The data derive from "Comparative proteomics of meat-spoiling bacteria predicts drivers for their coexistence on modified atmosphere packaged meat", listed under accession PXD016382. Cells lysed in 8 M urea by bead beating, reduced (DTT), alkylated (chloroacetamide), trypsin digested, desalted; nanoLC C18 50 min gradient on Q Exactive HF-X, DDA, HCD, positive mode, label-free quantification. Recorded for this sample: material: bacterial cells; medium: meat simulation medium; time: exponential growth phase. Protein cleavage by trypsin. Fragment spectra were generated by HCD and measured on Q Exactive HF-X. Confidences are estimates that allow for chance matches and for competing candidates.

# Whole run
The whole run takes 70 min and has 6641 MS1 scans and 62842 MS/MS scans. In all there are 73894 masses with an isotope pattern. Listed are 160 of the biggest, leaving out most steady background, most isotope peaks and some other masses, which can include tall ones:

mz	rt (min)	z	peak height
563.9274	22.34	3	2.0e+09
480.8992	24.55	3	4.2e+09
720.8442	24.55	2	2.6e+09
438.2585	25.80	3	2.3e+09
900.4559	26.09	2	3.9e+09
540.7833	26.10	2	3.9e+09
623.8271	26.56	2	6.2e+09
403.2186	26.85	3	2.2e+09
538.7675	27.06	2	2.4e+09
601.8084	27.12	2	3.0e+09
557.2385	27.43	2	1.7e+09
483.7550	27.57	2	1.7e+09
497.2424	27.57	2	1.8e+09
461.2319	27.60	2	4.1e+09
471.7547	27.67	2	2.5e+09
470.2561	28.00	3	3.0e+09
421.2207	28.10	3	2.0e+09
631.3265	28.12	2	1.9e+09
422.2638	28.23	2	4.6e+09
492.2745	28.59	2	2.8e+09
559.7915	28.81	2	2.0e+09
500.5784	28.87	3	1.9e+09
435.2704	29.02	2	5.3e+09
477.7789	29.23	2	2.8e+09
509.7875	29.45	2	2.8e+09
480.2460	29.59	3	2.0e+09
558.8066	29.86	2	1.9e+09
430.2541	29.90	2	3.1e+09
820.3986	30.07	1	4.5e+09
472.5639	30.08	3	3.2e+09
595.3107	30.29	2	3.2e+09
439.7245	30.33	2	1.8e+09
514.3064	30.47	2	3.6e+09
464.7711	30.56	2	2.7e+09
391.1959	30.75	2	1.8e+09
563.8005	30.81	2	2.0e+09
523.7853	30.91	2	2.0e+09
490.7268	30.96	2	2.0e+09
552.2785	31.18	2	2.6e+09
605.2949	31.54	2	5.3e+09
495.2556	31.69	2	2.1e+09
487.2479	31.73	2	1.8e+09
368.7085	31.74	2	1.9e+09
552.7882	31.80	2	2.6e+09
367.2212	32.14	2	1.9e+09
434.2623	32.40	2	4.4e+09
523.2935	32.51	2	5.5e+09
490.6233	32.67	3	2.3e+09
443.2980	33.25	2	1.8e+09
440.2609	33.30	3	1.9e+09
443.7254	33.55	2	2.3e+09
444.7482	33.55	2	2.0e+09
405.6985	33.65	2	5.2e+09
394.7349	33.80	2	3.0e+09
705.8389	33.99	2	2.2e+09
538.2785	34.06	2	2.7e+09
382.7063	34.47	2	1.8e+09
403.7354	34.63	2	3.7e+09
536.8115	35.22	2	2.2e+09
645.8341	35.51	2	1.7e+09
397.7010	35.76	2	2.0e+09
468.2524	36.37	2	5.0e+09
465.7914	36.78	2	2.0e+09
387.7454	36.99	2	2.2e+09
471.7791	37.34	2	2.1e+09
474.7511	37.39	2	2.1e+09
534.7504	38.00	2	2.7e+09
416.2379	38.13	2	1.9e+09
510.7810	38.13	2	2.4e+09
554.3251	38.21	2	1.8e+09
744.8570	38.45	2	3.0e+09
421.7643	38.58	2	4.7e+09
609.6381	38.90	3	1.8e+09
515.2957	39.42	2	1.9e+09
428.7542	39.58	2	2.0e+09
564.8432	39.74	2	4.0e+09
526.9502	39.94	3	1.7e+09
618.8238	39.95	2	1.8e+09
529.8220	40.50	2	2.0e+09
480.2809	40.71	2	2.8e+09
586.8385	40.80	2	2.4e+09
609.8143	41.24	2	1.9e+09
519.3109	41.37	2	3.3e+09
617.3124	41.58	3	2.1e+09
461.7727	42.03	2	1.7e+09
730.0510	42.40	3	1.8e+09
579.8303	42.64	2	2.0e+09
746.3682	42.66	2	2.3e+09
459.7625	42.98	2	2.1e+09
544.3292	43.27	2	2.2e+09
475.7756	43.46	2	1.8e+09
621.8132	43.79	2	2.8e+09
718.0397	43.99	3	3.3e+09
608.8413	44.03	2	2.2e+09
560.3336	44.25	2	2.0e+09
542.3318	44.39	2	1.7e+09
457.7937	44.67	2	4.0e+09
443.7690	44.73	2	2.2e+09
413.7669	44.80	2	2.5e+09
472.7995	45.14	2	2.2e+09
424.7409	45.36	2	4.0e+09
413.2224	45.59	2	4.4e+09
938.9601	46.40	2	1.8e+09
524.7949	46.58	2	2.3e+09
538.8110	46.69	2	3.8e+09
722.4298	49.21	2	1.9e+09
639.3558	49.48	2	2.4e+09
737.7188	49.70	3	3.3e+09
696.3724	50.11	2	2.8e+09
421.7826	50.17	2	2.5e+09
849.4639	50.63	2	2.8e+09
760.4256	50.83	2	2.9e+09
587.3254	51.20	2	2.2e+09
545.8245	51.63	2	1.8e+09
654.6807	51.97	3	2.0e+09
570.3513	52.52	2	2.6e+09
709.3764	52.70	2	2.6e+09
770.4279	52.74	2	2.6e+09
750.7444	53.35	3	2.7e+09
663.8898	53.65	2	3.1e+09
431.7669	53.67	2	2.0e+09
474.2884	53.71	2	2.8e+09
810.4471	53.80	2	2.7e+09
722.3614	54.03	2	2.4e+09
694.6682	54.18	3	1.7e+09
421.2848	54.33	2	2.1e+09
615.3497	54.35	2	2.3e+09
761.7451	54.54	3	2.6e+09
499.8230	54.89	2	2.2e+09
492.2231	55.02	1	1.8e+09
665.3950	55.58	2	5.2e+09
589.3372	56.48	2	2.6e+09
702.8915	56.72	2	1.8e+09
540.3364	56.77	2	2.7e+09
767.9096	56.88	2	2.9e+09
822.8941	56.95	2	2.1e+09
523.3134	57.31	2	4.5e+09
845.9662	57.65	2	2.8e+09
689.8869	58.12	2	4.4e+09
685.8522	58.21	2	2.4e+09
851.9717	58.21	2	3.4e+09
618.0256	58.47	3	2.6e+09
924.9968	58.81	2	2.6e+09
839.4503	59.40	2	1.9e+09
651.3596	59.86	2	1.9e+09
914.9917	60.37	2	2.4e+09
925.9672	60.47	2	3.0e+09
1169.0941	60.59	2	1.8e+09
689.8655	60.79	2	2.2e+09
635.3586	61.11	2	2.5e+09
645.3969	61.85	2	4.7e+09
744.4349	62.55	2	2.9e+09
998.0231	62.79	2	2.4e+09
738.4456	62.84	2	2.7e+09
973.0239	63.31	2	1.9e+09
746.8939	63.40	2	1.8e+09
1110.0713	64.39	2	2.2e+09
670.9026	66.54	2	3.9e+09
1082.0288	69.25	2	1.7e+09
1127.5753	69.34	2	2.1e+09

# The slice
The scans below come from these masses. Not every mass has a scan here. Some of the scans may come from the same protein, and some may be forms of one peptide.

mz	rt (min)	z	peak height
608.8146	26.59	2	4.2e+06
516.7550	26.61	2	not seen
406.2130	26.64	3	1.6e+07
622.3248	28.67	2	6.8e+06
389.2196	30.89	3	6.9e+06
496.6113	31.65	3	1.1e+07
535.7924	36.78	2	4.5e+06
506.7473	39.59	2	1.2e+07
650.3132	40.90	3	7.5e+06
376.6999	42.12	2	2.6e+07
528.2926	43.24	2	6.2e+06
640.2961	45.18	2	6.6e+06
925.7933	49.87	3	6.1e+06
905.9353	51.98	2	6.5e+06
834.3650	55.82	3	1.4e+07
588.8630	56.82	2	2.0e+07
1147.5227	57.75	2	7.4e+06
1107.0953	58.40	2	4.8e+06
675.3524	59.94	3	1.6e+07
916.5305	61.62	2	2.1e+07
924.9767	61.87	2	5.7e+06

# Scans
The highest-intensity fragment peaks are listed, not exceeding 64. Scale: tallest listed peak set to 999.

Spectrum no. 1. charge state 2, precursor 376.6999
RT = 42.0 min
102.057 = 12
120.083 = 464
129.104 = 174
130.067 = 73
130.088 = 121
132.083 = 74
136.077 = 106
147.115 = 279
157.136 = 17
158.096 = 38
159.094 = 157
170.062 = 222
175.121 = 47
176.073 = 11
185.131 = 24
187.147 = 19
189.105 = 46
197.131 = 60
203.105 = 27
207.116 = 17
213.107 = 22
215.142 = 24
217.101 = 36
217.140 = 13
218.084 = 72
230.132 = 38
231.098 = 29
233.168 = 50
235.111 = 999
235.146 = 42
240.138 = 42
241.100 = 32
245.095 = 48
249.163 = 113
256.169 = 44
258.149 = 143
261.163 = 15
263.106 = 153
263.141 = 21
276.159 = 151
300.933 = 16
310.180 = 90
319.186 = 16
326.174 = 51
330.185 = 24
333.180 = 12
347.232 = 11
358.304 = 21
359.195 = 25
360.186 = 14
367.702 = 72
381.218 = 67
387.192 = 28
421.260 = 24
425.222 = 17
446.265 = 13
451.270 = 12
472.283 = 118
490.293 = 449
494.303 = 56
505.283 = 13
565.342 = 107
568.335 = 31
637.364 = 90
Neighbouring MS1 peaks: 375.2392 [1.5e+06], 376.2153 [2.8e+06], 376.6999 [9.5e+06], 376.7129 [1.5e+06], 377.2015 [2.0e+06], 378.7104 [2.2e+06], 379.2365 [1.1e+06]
Leading candidate: unidentified

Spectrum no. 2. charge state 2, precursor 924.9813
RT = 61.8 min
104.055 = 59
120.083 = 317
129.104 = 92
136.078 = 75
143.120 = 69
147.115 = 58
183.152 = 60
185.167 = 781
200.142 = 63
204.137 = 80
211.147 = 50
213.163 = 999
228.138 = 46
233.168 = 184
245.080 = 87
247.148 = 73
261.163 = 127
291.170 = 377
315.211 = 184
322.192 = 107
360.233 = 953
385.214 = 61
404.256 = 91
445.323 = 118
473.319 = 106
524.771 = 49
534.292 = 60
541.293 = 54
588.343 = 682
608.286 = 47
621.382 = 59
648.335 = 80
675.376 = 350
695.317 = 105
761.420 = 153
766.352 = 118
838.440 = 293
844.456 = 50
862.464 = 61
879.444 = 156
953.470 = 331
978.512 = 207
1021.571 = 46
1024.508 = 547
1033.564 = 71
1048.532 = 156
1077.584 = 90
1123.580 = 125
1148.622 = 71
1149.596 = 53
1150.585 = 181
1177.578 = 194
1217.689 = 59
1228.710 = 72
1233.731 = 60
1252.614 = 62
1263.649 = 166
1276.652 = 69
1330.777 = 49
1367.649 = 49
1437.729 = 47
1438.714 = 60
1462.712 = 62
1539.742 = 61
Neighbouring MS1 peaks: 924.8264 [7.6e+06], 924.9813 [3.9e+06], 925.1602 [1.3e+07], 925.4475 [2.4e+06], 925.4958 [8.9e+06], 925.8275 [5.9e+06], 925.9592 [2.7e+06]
Leading candidate: GIMNGIDAVVLASGNDFR
ID confidence: firm
Not ruled out: none close
Protein: 3-hydroxy-3-methylglutaryl coenzyme A reductase (RAK27_11090, A0AAW9K3U0)
Peak assignments:
* 104.055 = imm M
* 120.083 = imm F
* 143.120 = a2
* 322.192 = y2
* 608.286 = y5
* 695.317 = y6
* 766.352 = y7
* 879.444 = y8
* 978.512 = y9
* 1077.584 = y10
* 1148.622 = y11
* 1263.649 = y12

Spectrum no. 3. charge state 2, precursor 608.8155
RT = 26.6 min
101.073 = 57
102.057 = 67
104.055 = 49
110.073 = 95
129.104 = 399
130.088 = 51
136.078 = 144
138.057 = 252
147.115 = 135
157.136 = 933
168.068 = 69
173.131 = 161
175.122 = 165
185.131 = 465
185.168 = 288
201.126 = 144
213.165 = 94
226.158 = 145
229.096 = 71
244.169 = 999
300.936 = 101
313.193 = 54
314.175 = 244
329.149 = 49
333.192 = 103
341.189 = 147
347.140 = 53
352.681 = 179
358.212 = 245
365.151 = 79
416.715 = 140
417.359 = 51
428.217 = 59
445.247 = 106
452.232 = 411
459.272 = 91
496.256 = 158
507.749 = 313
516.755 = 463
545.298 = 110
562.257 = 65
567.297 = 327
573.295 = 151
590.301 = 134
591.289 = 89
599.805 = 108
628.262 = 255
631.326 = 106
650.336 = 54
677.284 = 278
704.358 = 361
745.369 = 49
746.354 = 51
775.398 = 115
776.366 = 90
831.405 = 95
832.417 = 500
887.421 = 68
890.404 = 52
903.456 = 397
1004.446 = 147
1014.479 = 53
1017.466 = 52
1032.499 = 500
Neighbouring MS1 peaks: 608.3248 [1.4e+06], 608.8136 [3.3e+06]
Leading candidate: AIEAGAHAYASR
ID confidence: firm
Not ruled out: none close
Protein: 3-hydroxy-3-methylglutaryl coenzyme A reductase (RAK27_11090, A0AAW9K3U0)
Peak assignments:
* 102.057 = imm E
* 110.073 = imm H
* 136.078 = imm Y
* 157.136 = a2
* 175.122 = y1
* 185.131 = b2
* 314.175 = b3
* 329.149 = int EAGA
* 333.192 = y3
* 352.681 = y6^2+
* 416.715 = y8^2+
* 452.232 = y9^2+
* 496.256 = y4
* 507.749 = y10-18^2+
* 516.755 = y10^2+
* 567.297 = y5
* 573.295 = y11^2+
* 599.805 = precursor-18^2+
* 650.336 = b7
* 704.358 = y6
* 775.398 = y7
* 832.417 = y8
* 903.456 = y9
* 1032.499 = y10

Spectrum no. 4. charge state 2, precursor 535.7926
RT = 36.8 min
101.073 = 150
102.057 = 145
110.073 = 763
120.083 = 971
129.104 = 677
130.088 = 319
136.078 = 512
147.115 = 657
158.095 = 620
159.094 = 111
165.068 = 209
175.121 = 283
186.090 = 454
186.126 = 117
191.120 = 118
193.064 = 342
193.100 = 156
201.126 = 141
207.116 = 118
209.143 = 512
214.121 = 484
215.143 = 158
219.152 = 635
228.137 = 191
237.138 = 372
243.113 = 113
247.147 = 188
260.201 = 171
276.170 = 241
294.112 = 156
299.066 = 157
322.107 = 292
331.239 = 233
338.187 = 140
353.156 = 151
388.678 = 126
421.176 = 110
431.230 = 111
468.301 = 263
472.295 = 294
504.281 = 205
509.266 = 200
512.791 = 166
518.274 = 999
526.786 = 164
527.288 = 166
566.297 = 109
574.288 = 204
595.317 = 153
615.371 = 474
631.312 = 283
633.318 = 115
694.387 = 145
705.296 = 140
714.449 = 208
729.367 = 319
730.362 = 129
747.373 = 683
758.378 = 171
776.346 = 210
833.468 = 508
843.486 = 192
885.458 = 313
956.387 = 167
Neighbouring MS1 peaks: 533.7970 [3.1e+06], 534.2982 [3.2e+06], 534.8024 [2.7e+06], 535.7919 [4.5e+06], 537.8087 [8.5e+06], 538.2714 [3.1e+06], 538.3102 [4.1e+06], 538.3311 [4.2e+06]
Leading candidate: VNVYLTSM(ox)K
ID confidence: good
Not ruled out: none close
Protein: RidA family protein (RAK27_12270, A0AAW9JVV9)
Peak assignments:
* 130.088 = y1-17
* 136.078 = imm Y
* 147.115 = y1
* 186.126 = a2
* 214.121 = b2
* 526.786 = precursor-18^2+
* 527.288 = precursor-18^2+ isotope
* 595.317 = y5
* 758.378 = y6

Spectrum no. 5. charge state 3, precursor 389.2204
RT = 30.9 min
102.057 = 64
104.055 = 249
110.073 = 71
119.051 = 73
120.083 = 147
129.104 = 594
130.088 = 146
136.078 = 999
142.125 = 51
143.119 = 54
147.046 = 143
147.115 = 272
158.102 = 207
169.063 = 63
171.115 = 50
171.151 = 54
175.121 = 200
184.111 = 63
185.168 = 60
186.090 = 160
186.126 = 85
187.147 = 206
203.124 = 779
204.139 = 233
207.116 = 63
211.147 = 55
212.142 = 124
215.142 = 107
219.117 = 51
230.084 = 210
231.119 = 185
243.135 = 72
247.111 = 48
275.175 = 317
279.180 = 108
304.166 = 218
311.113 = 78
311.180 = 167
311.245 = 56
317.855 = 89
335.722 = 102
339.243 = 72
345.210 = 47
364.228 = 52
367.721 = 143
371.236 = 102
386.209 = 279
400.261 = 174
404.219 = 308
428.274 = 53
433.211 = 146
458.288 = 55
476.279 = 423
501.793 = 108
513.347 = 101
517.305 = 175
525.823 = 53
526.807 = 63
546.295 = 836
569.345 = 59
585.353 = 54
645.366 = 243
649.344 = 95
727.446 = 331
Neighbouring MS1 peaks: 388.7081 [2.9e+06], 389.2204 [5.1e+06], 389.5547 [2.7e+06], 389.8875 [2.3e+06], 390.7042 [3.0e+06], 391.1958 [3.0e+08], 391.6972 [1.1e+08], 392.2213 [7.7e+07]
Leading candidate: YM(ox)KPLIEAGK
ID confidence: firm
Not ruled out: none close
Protein: DNA topoisomerase 4 subunit B (parE, A0AAW9K0Z8)
Peak assignments:
* 102.057 = imm E
* 104.055 = imm M
* 129.104 = y1-18
* 130.088 = y1-17
* 136.078 = imm Y
* 147.115 = y1
* 186.126 = y2-18
* 204.139 = y2
* 247.111 = b2-64
* 275.175 = y3
* 311.113 = b2
* 339.243 = int KPL
* 364.228 = y7^2+
* 386.209 = y4-18
* 404.219 = y4
* 428.274 = y8^2+
* 501.793 = y9^2+
* 517.305 = y5
* 649.344 = b5
* 727.446 = y7

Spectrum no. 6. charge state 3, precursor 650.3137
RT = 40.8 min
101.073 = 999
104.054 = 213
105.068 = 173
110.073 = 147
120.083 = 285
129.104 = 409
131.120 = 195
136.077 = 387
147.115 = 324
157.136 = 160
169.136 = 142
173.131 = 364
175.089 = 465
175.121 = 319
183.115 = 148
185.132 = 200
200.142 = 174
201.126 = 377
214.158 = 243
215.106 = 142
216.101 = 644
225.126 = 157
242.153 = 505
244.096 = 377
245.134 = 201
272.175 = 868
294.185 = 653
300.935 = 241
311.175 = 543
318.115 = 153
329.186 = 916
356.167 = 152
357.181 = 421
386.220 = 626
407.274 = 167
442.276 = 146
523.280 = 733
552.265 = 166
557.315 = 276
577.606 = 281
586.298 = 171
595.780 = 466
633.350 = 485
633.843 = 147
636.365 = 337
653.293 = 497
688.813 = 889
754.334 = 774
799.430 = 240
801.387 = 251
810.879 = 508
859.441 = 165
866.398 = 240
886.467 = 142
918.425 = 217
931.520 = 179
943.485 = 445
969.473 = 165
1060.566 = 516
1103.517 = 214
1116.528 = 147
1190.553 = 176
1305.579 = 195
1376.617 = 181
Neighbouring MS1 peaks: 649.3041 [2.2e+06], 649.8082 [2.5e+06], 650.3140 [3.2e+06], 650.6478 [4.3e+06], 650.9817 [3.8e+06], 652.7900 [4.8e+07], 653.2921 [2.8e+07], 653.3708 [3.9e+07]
Leading candidate: ISQLMADSC(cam)GSYLHNPR
ID confidence: firm
Not ruled out: none close
Protein: Uncharacterized protein (RAK27_06785, A0AAW9K1M3)
Peak assignments:
* 101.073 = imm Q
* 104.054 = imm M
* 110.073 = imm H
* 136.077 = imm Y
* 173.131 = a2
* 175.121 = y1
* 183.115 = b2-18
* 201.126 = b2
* 214.158 = int QL-28
* 216.101 = int SQ
* 242.153 = int QL
* 245.134 = int LM
* 272.175 = y2
* 311.175 = b3-18
* 318.115 = int MAD
* 329.186 = b3
* 386.220 = y3
* 442.276 = b4
* 523.280 = y4
* 552.265 = y9^2+
* 595.780 = y10^2+
* 636.365 = y5
* 653.293 = y11^2+
* 688.813 = y12^2+
* 754.334 = y13^2+
* 799.430 = y6
* 810.879 = y14^2+
* 866.398 = y15-17^2+
* 886.467 = y7
* 918.425 = y16^2+
* 943.485 = y8
* 1103.517 = y9
* 1190.553 = y10
* 1305.579 = y11
* 1376.617 = y12

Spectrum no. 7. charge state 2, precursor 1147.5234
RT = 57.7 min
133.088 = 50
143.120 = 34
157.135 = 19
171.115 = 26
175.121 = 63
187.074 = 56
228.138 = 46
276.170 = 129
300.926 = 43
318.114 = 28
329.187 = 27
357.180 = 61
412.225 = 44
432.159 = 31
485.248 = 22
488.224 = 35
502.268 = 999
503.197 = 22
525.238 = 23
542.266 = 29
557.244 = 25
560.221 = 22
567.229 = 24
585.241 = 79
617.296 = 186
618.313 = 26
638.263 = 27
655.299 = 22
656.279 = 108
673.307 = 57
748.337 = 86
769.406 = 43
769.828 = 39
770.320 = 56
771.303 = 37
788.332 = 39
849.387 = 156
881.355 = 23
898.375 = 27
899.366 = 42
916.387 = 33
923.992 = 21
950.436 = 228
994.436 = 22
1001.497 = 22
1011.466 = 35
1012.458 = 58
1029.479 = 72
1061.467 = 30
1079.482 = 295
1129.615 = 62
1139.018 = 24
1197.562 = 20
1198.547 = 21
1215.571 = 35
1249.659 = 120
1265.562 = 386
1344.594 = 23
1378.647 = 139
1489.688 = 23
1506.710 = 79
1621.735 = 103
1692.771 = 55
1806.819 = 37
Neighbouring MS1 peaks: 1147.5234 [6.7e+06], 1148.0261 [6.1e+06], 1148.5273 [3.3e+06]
Leading candidate: GLGEMNADQLWETTMDPETR
ID confidence: firm
Not ruled out: none close
Protein: DNA topoisomerase 4 subunit B (parE, A0AAW9K0Z8)
Peak assignments:
* 143.120 = a2
* 171.115 = b2
* 175.121 = y1
* 187.074 = int GE
* 228.138 = b3
* 276.170 = y2
* 318.114 = int GEM
* 329.187 = a4
* 357.180 = b4
* 432.159 = int GEMN
* 488.224 = b5
* 502.268 = y4
* 585.241 = b6-17
* 617.296 = y5
* 655.299 = b7-18
* 656.279 = b7-17
* 673.307 = b7
* 748.337 = y6
* 770.320 = b8-18
* 771.303 = b8-17
* 788.332 = b8
* 849.387 = y7
* 898.375 = b9-18
* 899.366 = b9-17
* 916.387 = b9
* 950.436 = y8
* 1011.466 = b10-18
* 1012.458 = b10-17
* 1029.479 = b10
* 1061.467 = y9-18
* 1079.482 = y9
* 1139.018 = precursor-17^2+
* 1215.571 = b11
* 1265.562 = y10
* 1344.594 = b12
* 1378.647 = y11
* 1489.688 = y12-17
* 1506.710 = y12
* 1621.735 = y13
* 1692.771 = y14
* 1806.819 = y15

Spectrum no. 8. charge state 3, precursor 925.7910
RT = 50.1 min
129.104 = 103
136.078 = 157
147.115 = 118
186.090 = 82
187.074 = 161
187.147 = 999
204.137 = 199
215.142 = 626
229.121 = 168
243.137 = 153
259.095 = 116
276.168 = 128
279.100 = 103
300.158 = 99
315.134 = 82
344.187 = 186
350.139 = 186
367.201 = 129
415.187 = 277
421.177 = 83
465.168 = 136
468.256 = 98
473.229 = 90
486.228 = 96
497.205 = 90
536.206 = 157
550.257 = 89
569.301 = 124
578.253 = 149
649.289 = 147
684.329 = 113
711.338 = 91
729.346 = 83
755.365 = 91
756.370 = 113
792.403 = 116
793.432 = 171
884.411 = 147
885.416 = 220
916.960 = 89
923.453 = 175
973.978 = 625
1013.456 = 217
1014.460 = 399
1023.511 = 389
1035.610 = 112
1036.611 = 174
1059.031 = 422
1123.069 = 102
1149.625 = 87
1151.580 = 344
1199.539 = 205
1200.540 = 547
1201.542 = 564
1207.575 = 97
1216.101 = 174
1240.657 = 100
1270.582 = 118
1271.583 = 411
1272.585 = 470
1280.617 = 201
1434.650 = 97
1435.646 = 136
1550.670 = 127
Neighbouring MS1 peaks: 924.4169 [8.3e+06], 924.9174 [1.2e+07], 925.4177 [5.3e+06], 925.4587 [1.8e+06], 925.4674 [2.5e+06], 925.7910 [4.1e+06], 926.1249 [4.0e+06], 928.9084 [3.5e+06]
Leading candidate: unknown

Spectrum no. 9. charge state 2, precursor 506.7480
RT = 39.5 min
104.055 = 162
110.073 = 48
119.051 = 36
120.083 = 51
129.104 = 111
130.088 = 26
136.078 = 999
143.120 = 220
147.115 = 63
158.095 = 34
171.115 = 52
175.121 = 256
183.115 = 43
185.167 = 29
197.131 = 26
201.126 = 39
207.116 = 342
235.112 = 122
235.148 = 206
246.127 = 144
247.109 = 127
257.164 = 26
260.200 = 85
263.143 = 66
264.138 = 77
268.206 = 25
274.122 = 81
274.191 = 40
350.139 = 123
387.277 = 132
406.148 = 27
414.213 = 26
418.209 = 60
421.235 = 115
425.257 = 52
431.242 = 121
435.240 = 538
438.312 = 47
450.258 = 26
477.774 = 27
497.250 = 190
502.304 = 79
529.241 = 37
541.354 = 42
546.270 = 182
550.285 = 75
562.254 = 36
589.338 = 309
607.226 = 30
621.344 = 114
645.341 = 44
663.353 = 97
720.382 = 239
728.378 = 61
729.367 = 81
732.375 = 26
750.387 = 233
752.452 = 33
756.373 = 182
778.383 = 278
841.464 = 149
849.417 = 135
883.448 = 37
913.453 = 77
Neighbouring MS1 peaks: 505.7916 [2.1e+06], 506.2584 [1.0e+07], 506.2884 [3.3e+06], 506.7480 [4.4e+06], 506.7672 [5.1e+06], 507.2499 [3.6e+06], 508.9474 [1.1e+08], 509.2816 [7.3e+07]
Leading candidate: YADLDPYR
ID confidence: firm
Not ruled out: none close
Protein: 3-hydroxy-3-methylglutaryl coenzyme A reductase (RAK27_11090, A0AAW9K3U0)
Peak assignments:
* 136.078 = imm Y
* 158.095 = y1-17
* 175.121 = y1
* 207.116 = a2
* 235.112 = b2
* 350.139 = b3
* 418.209 = y3-17
* 435.240 = y3
* 645.341 = y5-18
* 663.353 = y5
* 778.383 = y6
* 849.417 = y7

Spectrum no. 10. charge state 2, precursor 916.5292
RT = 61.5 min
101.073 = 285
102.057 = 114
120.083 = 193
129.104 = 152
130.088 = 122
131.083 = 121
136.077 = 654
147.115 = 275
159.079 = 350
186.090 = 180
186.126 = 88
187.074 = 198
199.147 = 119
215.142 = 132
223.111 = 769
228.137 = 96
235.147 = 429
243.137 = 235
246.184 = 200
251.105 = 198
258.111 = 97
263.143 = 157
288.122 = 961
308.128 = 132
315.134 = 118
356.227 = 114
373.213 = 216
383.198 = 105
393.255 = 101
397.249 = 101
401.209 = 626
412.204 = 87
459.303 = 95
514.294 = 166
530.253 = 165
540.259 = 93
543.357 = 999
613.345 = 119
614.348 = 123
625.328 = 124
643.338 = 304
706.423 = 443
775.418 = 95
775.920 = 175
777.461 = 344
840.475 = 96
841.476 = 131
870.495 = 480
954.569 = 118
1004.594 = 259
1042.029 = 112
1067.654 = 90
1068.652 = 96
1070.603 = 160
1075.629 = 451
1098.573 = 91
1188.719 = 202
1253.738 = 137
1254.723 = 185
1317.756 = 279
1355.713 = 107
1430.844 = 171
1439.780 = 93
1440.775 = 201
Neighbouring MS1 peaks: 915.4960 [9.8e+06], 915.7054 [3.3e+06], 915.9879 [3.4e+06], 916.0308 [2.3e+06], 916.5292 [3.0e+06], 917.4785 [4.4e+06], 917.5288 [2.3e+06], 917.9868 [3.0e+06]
Leading candidate: SAEIIEIANLAYPSIVK via the M+1 peak
ID confidence: firm
Not ruled out: none close
Protein: 3-hydroxy-3-methylglutaryl coenzyme A reductase (RAK27_11090, A0AAW9K3U0)
Peak assignments:
* 102.057 = imm E
* 129.104 = y1-18
* 130.088 = y1-17
* 131.083 = a2
* 136.077 = imm Y
* 147.115 = y1
* 159.079 = b2
* 186.090 = int AN
* 215.142 = int EI-28
* 228.137 = int NL
* 243.137 = int EI
* 246.184 = y2
* 288.122 = b3
* 373.213 = a4
* 383.198 = b4-18
* 397.249 = int PSIV
* 401.209 = b4
* 514.294 = b5
* 543.357 = y5
* 625.328 = b6-18
* 643.338 = b6
* 706.423 = y6
* 777.461 = y7
* 1004.594 = y9
* 1075.629 = y10
* 1188.719 = y11
* 1317.756 = y12
* 1430.844 = y13

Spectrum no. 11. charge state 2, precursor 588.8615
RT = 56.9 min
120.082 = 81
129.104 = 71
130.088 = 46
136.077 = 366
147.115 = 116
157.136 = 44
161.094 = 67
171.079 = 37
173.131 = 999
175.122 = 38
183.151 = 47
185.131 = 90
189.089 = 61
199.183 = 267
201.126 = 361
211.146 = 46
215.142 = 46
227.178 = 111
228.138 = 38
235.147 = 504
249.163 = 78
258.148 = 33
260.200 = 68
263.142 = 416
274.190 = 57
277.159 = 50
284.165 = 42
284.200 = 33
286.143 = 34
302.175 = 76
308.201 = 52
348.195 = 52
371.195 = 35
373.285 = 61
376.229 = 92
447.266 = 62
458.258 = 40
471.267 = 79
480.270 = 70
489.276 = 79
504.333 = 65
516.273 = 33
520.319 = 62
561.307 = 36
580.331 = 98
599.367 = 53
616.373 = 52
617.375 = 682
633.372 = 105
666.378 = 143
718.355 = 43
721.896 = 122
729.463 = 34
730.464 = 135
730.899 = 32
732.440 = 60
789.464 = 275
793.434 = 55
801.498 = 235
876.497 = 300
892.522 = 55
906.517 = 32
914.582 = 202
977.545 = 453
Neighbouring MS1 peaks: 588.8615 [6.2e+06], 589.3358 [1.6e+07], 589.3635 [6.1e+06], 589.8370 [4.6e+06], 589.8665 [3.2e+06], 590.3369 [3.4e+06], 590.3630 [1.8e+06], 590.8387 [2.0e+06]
Leading candidate: VYIALPPLYK
ID confidence: firm
Not ruled out: none close
Protein: DNA topoisomerase 4 subunit B (parE, A0AAW9K0Z8)
Peak assignments:
* 129.104 = y1-18
* 130.088 = y1-17
* 136.077 = imm Y
* 147.115 = y1
* 235.147 = a2
* 263.142 = b2
* 308.201 = int LPP
* 348.195 = int YIA
* 376.229 = b3
* 447.266 = b4
* 471.267 = int PPLY
* 520.319 = y4
* 617.375 = y5
* 730.464 = y6
* 801.498 = y7
* 914.582 = y8
Further peaks fit a co-eluting peptide: SLTSGVEMLLK/2 at m/z 589.34, with b2 201.126, y2 260.200, b3 302.175, y3 373.285, y5 633.372, y6 732.440, y7 789.464, y8 876.497, y9 977.545

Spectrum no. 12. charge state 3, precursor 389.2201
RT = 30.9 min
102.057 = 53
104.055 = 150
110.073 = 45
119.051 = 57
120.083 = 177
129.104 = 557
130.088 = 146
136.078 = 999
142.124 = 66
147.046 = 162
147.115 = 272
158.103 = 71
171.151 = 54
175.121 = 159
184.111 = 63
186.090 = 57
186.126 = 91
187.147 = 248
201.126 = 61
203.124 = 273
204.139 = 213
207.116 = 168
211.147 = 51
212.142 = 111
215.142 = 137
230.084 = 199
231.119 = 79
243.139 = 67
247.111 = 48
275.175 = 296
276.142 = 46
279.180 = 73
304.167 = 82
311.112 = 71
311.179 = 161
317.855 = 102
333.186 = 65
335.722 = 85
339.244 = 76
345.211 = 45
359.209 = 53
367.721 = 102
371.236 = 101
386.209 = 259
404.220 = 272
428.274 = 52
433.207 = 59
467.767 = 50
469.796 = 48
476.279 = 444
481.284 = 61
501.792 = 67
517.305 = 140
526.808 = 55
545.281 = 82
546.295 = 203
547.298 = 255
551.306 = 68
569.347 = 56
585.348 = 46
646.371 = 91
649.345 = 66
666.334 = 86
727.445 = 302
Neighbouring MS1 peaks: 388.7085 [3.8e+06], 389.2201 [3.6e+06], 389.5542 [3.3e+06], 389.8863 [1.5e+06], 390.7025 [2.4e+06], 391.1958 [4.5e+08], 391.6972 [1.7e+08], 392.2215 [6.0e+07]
Same precursor as scan 5 and at about the same time. Shared peaks include scan 5's y1, y2, y3, y4, y5, y7, y8^2+ and y9^2+.
Leading candidate: YM(ox)KPLIEAGK
ID confidence: firm
Not ruled out: none close
Protein: DNA topoisomerase 4 subunit B (parE, A0AAW9K0Z8)
Peak assignments:
* 102.057 = imm E
* 104.055 = imm M
* 129.104 = y1-18
* 130.088 = y1-17
* 136.078 = imm Y
* 147.115 = y1
* 186.126 = y2-18
* 204.139 = y2
* 247.111 = b2-64
* 275.175 = y3
* 311.112 = b2
* 339.244 = int KPL
* 386.209 = y4-18
* 404.220 = y4
* 428.274 = y8^2+
* 469.796 = y9-64^2+
* 501.792 = y9^2+
* 517.305 = y5
* 585.348 = b5-64
* 649.345 = b5
* 727.445 = y7

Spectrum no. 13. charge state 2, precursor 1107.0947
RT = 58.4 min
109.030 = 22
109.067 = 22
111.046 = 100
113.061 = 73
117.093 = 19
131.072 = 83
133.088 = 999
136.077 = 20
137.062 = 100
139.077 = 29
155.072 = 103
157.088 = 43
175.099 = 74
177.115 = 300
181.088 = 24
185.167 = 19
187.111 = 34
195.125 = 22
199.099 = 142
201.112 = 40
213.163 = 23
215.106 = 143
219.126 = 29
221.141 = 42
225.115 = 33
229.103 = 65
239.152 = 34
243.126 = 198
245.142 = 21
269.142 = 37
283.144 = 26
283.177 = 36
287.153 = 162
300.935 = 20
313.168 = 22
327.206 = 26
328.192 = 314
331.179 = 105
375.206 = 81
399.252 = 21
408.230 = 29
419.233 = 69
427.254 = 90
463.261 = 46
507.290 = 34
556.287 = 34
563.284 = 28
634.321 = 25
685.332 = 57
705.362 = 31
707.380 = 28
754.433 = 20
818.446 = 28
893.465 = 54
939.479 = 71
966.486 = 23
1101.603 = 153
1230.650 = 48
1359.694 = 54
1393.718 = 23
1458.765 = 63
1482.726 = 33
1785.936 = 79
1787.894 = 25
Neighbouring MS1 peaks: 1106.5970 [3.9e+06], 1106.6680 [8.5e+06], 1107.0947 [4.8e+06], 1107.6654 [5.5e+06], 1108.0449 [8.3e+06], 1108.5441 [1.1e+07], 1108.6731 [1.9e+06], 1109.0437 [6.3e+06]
Leading candidate: DVIVPMVVEEPSVIAASSNGAK via the M+1 peak
ID confidence: firm
Not ruled out: none close
Protein: 3-hydroxy-3-methylglutaryl coenzyme A reductase (RAK27_11090, A0AAW9K3U0)
Peak assignments:
* 187.111 = a2
* 215.106 = b2
* 328.192 = b3
* 556.287 = int PMVVE
* 563.284 = y6
* 634.321 = y7
* 685.332 = int PMVVEE
* 705.362 = y8
* 754.433 = b7
* 818.446 = y9
* 893.465 = y18^2+
* 1101.603 = y12
* 1230.650 = y13
* 1359.694 = y14
* 1458.765 = y15
* 1785.936 = y18

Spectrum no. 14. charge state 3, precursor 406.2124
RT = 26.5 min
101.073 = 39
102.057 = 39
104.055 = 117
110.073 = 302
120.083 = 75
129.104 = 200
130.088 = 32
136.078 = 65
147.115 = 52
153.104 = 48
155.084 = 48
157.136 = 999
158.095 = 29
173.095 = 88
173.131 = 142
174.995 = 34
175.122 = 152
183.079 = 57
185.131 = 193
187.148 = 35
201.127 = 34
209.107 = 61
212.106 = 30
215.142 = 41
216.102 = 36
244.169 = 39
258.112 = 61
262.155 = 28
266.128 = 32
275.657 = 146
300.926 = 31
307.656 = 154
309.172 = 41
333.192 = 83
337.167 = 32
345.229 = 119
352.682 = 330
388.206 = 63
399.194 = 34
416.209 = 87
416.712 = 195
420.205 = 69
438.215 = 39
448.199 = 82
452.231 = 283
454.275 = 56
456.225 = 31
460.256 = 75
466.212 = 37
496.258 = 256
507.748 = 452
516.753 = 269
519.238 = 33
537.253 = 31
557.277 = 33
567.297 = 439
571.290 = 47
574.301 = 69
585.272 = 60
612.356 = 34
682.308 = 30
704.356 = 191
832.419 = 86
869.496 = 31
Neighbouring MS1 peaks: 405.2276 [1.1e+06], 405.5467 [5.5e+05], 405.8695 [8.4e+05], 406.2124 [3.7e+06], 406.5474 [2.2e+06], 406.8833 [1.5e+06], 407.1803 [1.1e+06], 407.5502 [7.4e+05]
The same neutral mass as scan 3, in a different charge state and at about the same time. The peaks in common include scan 3's y4, y5, y6, y6^2+, y8, y8^2+, y9^2+ and y10^2+.
Leading candidate: AIEAGAHAYASR
ID confidence: firm
Not ruled out: none close
Protein: 3-hydroxy-3-methylglutaryl coenzyme A reductase (RAK27_11090, A0AAW9K3U0)
Peak assignments:
* 102.057 = imm E
* 110.073 = imm H
* 136.078 = imm Y
* 157.136 = a2
* 158.095 = y1-17
* 175.122 = y1
* 185.131 = b2
* 209.107 = int AH
* 258.112 = int EAG
* 262.155 = y2
* 266.128 = int GAH
* 333.192 = y3
* 337.167 = int AGAH
* 352.682 = y6^2+
* 388.206 = y7^2+
* 416.712 = y8^2+
* 452.231 = y9^2+
* 496.258 = y4
* 507.748 = y10-18^2+
* 516.753 = y10^2+
* 567.297 = y5
* 704.356 = y6
* 832.419 = y8

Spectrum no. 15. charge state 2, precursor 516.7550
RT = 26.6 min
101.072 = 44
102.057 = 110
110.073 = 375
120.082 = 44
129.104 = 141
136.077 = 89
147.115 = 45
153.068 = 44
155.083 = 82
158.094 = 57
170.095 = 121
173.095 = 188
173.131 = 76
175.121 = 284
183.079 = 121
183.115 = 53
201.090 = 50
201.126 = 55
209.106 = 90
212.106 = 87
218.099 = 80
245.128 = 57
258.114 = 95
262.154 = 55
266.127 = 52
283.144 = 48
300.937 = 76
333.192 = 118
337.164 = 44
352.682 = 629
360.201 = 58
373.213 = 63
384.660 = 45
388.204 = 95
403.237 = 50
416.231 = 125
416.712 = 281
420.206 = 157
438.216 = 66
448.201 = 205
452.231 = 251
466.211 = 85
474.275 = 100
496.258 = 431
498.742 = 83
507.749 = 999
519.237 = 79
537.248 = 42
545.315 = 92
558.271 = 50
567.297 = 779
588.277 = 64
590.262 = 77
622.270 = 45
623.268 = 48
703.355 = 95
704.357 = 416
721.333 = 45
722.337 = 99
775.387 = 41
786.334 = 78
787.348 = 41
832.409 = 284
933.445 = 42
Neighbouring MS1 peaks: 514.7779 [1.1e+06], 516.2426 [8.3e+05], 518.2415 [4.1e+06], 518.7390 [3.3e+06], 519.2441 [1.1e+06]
Against scan 14, the neutral mass is about 184.12 Da lighter. Recurring here: scan 14's y4, y5, y6, y6^2+, y7^2+, y8, y8^2+ and y9^2+.
Leading candidate: EAGAHAYASR
ID confidence: firm
Not ruled out: none close
Protein: 3-hydroxy-3-methylglutaryl coenzyme A reductase (RAK27_11090, A0AAW9K3U0)
Peak assignments:
* 102.057 = a1
* 110.073 = imm H
* 136.077 = imm Y
* 158.094 = y1-17
* 173.095 = a2
* 175.121 = y1
* 183.079 = b2-18
* 201.090 = b2
* 209.106 = int AH
* 245.128 = y2-17
* 258.114 = b3
* 262.154 = y2
* 266.127 = int GAH
* 333.192 = y3
* 337.164 = int AGAH
* 352.682 = y6^2+
* 388.204 = y7^2+
* 416.712 = y8^2+
* 438.216 = a5
* 448.201 = b5-18
* 452.231 = y9^2+
* 466.211 = b5
* 496.258 = y4
* 507.749 = precursor-18^2+
* 519.237 = b6-18
* 537.248 = b6
* 567.297 = y5
* 704.357 = y6
* 775.387 = y7
* 832.409 = y8

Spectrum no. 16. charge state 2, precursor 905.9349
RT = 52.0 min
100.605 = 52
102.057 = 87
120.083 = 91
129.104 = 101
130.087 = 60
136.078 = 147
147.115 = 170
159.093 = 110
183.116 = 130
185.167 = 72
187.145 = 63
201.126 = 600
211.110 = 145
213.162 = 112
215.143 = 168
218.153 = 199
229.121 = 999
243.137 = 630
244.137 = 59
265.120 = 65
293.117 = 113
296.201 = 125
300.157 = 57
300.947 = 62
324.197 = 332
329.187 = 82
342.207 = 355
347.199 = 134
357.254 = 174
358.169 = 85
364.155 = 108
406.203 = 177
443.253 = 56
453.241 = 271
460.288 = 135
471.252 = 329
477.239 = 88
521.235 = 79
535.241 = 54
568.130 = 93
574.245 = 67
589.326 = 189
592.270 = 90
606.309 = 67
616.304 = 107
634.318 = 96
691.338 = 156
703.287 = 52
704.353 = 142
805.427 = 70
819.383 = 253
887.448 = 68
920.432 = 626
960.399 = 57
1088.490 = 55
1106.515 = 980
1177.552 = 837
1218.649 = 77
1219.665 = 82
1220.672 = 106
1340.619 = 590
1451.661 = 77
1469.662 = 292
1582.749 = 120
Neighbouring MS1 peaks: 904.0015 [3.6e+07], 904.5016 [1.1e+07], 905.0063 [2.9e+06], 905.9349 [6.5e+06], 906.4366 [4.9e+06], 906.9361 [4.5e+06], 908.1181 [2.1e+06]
Leading candidate: EVIEYAWTDDELEAK
ID confidence: firm
Not ruled out: none close
Protein: DNA topoisomerase 4 subunit B (parE, A0AAW9K0Z8)
Peak assignments:
* 102.057 = a1
* 129.104 = y1-18
* 130.087 = y1-17
* 136.078 = imm Y
* 147.115 = y1
* 159.093 = imm W
* 185.167 = int VI-28
* 201.126 = a2
* 211.110 = b2-18
* 213.162 = int VI
* 215.143 = int IE-28
* 218.153 = y2
* 229.121 = b2
* 243.137 = int IE
* 265.120 = int EY-28
* 293.117 = int EY
* 324.197 = b3-18
* 329.187 = y3-18
* 342.207 = b3
* 347.199 = y3
* 358.169 = int DEL
* 364.155 = int EYA
* 406.203 = int IEY
* 443.253 = y4-17
* 453.241 = b4-18
* 460.288 = y4
* 471.252 = b4
* 477.239 = int IEYA
* 589.326 = y5
* 616.304 = b5-18
* 634.318 = b5
* 704.353 = y6
* 819.383 = y7
* 920.432 = y8
* 1106.515 = y9
* 1177.552 = y10
* 1340.619 = y11
* 1451.661 = y12-18
* 1469.662 = y12
* 1582.749 = y13

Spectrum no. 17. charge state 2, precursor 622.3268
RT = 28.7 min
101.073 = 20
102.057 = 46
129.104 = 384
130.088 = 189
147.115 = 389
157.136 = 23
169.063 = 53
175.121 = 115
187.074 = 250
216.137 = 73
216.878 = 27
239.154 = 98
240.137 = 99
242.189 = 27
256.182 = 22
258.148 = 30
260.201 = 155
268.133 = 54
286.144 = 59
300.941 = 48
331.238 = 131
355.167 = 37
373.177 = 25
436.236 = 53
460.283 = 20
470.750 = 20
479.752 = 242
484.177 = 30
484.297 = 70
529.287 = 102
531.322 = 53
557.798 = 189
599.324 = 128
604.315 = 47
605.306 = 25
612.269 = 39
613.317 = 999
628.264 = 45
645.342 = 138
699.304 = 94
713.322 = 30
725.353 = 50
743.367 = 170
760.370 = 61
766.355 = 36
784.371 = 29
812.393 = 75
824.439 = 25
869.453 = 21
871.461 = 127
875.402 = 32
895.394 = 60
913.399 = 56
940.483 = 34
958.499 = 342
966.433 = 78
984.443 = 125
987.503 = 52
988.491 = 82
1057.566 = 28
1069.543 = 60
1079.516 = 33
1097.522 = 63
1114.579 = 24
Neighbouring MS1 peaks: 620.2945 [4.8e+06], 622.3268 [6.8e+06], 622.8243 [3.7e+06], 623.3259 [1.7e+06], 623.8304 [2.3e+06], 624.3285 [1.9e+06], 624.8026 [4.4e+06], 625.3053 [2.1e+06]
Leading candidate: VRIDDAAQAER
ID confidence: good
Not ruled out: none close
Protein: DNA topoisomerase 4 subunit B (parE, A0AAW9K0Z8)
Peak assignments:
* 101.073 = imm Q
* 102.057 = imm E
* 175.121 = y1
* 239.154 = b2-17
* 256.182 = b2
* 470.750 = b9^2+
* 484.297 = b4
* 599.324 = b5
* 613.317 = precursor-18^2+
* 645.342 = y6
* 760.370 = y7
* 869.453 = b8
* 875.402 = y8
* 940.483 = b9
* 988.491 = y9
* 1069.543 = b10

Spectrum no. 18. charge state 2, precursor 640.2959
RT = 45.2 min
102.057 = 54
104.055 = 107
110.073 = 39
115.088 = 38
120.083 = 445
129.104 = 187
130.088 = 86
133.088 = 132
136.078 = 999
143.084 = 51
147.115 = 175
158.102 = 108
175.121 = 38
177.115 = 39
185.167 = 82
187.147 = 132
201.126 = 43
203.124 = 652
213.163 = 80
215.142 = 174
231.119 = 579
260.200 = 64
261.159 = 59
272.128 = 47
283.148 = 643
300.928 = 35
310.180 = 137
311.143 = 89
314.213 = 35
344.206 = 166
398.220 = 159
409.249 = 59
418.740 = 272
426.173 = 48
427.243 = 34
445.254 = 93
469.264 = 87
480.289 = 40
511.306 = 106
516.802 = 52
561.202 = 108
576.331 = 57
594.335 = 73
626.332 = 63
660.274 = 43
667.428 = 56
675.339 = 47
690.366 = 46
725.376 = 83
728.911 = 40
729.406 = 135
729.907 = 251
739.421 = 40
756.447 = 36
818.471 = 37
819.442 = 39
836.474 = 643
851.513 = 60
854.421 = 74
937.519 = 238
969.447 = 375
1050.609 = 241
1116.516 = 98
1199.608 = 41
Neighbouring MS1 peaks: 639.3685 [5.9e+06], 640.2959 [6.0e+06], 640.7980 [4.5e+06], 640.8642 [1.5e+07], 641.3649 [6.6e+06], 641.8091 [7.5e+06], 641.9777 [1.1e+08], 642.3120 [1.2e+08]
Leading candidate: YFDEMNAVYK
ID confidence: firm
Not ruled out: none close
Protein: RidA family protein (RAK27_12270, A0AAW9JVV9)
Peak assignments:
* 102.057 = imm E
* 104.055 = imm M
* 120.083 = imm F
* 129.104 = y1-18
* 130.088 = y1-17
* 136.078 = imm Y
* 147.115 = y1
* 283.148 = a2
* 310.180 = y2
* 311.143 = b2
* 409.249 = y3
* 426.173 = b3
* 480.289 = y4
* 594.335 = y5
* 725.376 = y6
* 854.421 = y7
* 969.447 = y8
* 1116.516 = y9
Further peaks fit a co-eluting peptide: MVLTPLDIHNK/2 at m/z 640.86, with b2 231.119, y2 261.159, b3 344.206, y3 398.220, b4 445.254, y4 511.306, y5 626.332, y6 739.421, y7 836.474, y8 937.519, y9 1050.609

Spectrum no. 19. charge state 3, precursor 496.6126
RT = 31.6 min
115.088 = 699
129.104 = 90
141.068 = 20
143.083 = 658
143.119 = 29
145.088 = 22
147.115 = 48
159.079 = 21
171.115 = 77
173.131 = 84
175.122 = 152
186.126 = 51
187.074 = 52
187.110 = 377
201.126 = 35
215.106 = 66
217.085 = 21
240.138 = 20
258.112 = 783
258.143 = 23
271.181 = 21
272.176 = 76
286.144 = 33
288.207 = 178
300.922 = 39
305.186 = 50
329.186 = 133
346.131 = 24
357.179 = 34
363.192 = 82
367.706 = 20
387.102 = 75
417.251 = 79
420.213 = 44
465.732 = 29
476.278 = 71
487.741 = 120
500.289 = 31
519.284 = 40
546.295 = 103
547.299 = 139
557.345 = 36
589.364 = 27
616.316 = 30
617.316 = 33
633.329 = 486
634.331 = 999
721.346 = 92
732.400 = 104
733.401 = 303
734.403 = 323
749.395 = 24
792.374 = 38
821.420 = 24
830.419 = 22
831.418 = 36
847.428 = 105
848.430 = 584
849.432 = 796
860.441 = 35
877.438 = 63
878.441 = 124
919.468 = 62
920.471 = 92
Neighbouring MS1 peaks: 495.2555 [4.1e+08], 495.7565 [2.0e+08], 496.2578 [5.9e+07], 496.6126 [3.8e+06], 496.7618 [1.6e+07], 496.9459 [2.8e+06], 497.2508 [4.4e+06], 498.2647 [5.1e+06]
Leading candidate: no peptide assigned

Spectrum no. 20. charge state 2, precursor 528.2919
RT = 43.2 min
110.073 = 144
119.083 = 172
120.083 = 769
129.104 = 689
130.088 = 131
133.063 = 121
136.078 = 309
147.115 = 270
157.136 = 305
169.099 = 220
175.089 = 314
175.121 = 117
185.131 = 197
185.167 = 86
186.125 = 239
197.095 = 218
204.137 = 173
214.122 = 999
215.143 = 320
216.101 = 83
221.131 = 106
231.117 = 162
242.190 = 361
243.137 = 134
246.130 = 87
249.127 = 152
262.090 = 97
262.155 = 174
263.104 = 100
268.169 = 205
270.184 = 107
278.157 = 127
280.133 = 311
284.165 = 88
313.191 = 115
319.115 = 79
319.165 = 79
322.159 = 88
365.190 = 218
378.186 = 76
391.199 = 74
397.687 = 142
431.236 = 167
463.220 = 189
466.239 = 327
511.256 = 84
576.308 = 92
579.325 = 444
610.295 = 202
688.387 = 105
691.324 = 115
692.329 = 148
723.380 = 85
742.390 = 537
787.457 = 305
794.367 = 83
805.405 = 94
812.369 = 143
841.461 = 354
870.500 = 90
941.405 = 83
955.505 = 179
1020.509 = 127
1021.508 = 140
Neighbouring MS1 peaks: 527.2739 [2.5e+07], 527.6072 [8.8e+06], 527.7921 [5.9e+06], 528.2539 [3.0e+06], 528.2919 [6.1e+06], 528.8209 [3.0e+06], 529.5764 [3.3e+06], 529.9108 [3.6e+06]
Leading candidate: VNVYLTSMK via the M+1 peak
ID confidence: firm
Not ruled out: none close
Protein: RidA family protein (RAK27_12270, A0AAW9JVV9)
Peak assignments:
* 129.104 = y1-18
* 130.088 = y1-17
* 136.078 = imm Y
* 147.115 = y1
* 186.125 = a2
* 197.095 = b2-17
* 214.122 = b2
* 278.157 = y2
* 313.191 = b3
* 365.190 = y3
* 466.239 = y4
* 579.325 = y5
* 742.390 = y6
* 841.461 = y7
* 955.505 = y8

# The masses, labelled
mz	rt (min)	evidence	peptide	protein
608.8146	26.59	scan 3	AIEAGAHAYASR	3-hydroxy-3-methylglutaryl coenzyme A reductase (A0AAW9K3U0)
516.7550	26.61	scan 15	EAGAHAYASR	3-hydroxy-3-methylglutaryl coenzyme A reductase (A0AAW9K3U0)
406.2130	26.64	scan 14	AIEAGAHAYASR	3-hydroxy-3-methylglutaryl coenzyme A reductase (A0AAW9K3U0)
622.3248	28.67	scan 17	VRIDDAAQAER	parE
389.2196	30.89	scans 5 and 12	YM(ox)KPLIEAGK	parE
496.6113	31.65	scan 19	not assigned	-
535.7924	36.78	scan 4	VNVYLTSM(ox)K	RidA family protein (A0AAW9JVV9)
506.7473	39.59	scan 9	YADLDPYR	3-hydroxy-3-methylglutaryl coenzyme A reductase (A0AAW9K3U0)
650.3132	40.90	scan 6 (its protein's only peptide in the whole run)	ISQLMADSC(cam)GSYLHNPR	Uncharacterized protein (A0AAW9K1M3) (rests on one peptide)
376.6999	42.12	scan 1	not assigned	-
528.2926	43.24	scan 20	VNVYLTSMK via the M+1 peak	RidA family protein (A0AAW9JVV9)
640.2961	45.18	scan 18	YFDEMNAVYK	RidA family protein (A0AAW9JVV9)
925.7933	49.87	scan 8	not assigned	-
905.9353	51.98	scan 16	EVIEYAWTDDELEAK	parE
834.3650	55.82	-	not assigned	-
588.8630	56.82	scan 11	VYIALPPLYK	parE
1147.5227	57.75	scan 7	GLGEMNADQLWETTMDPETR	parE
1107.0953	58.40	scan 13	DVIVPMVVEEPSVIAASSNGAK via the M+1 peak	3-hydroxy-3-methylglutaryl coenzyme A reductase (A0AAW9K3U0)
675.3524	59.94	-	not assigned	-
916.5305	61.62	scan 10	SAEIIEIANLAYPSIVK via the M+1 peak	3-hydroxy-3-methylglutaryl coenzyme A reductase (A0AAW9K3U0)
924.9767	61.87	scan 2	GIMNGIDAVVLASGNDFR	3-hydroxy-3-methylglutaryl coenzyme A reductase (A0AAW9K3U0)

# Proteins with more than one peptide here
- Scans 2, 3, 9, 10, 13, 14 and 15: 6 peptides of 3-hydroxy-3-methylglutaryl coenzyme A reductase (RAK27_11090, A0AAW9K3U0). These scans cover residues 72-93, 133-149, 253-260 and 267-296 of its 425 residues.
- Scans 4, 18 and 20: 2 peptides of RidA family protein (RAK27_12270, A0AAW9JVV9). These scans cover residues 75-93 of its 127 residues.
- Scans 5, 7, 11, 12, 16 and 17: 5 peptides of DNA topoisomerase 4 subunit B (parE, A0AAW9K0Z8). These scans cover residues 522-541, 550-564, 579-598 and 603-613 of its 671 residues.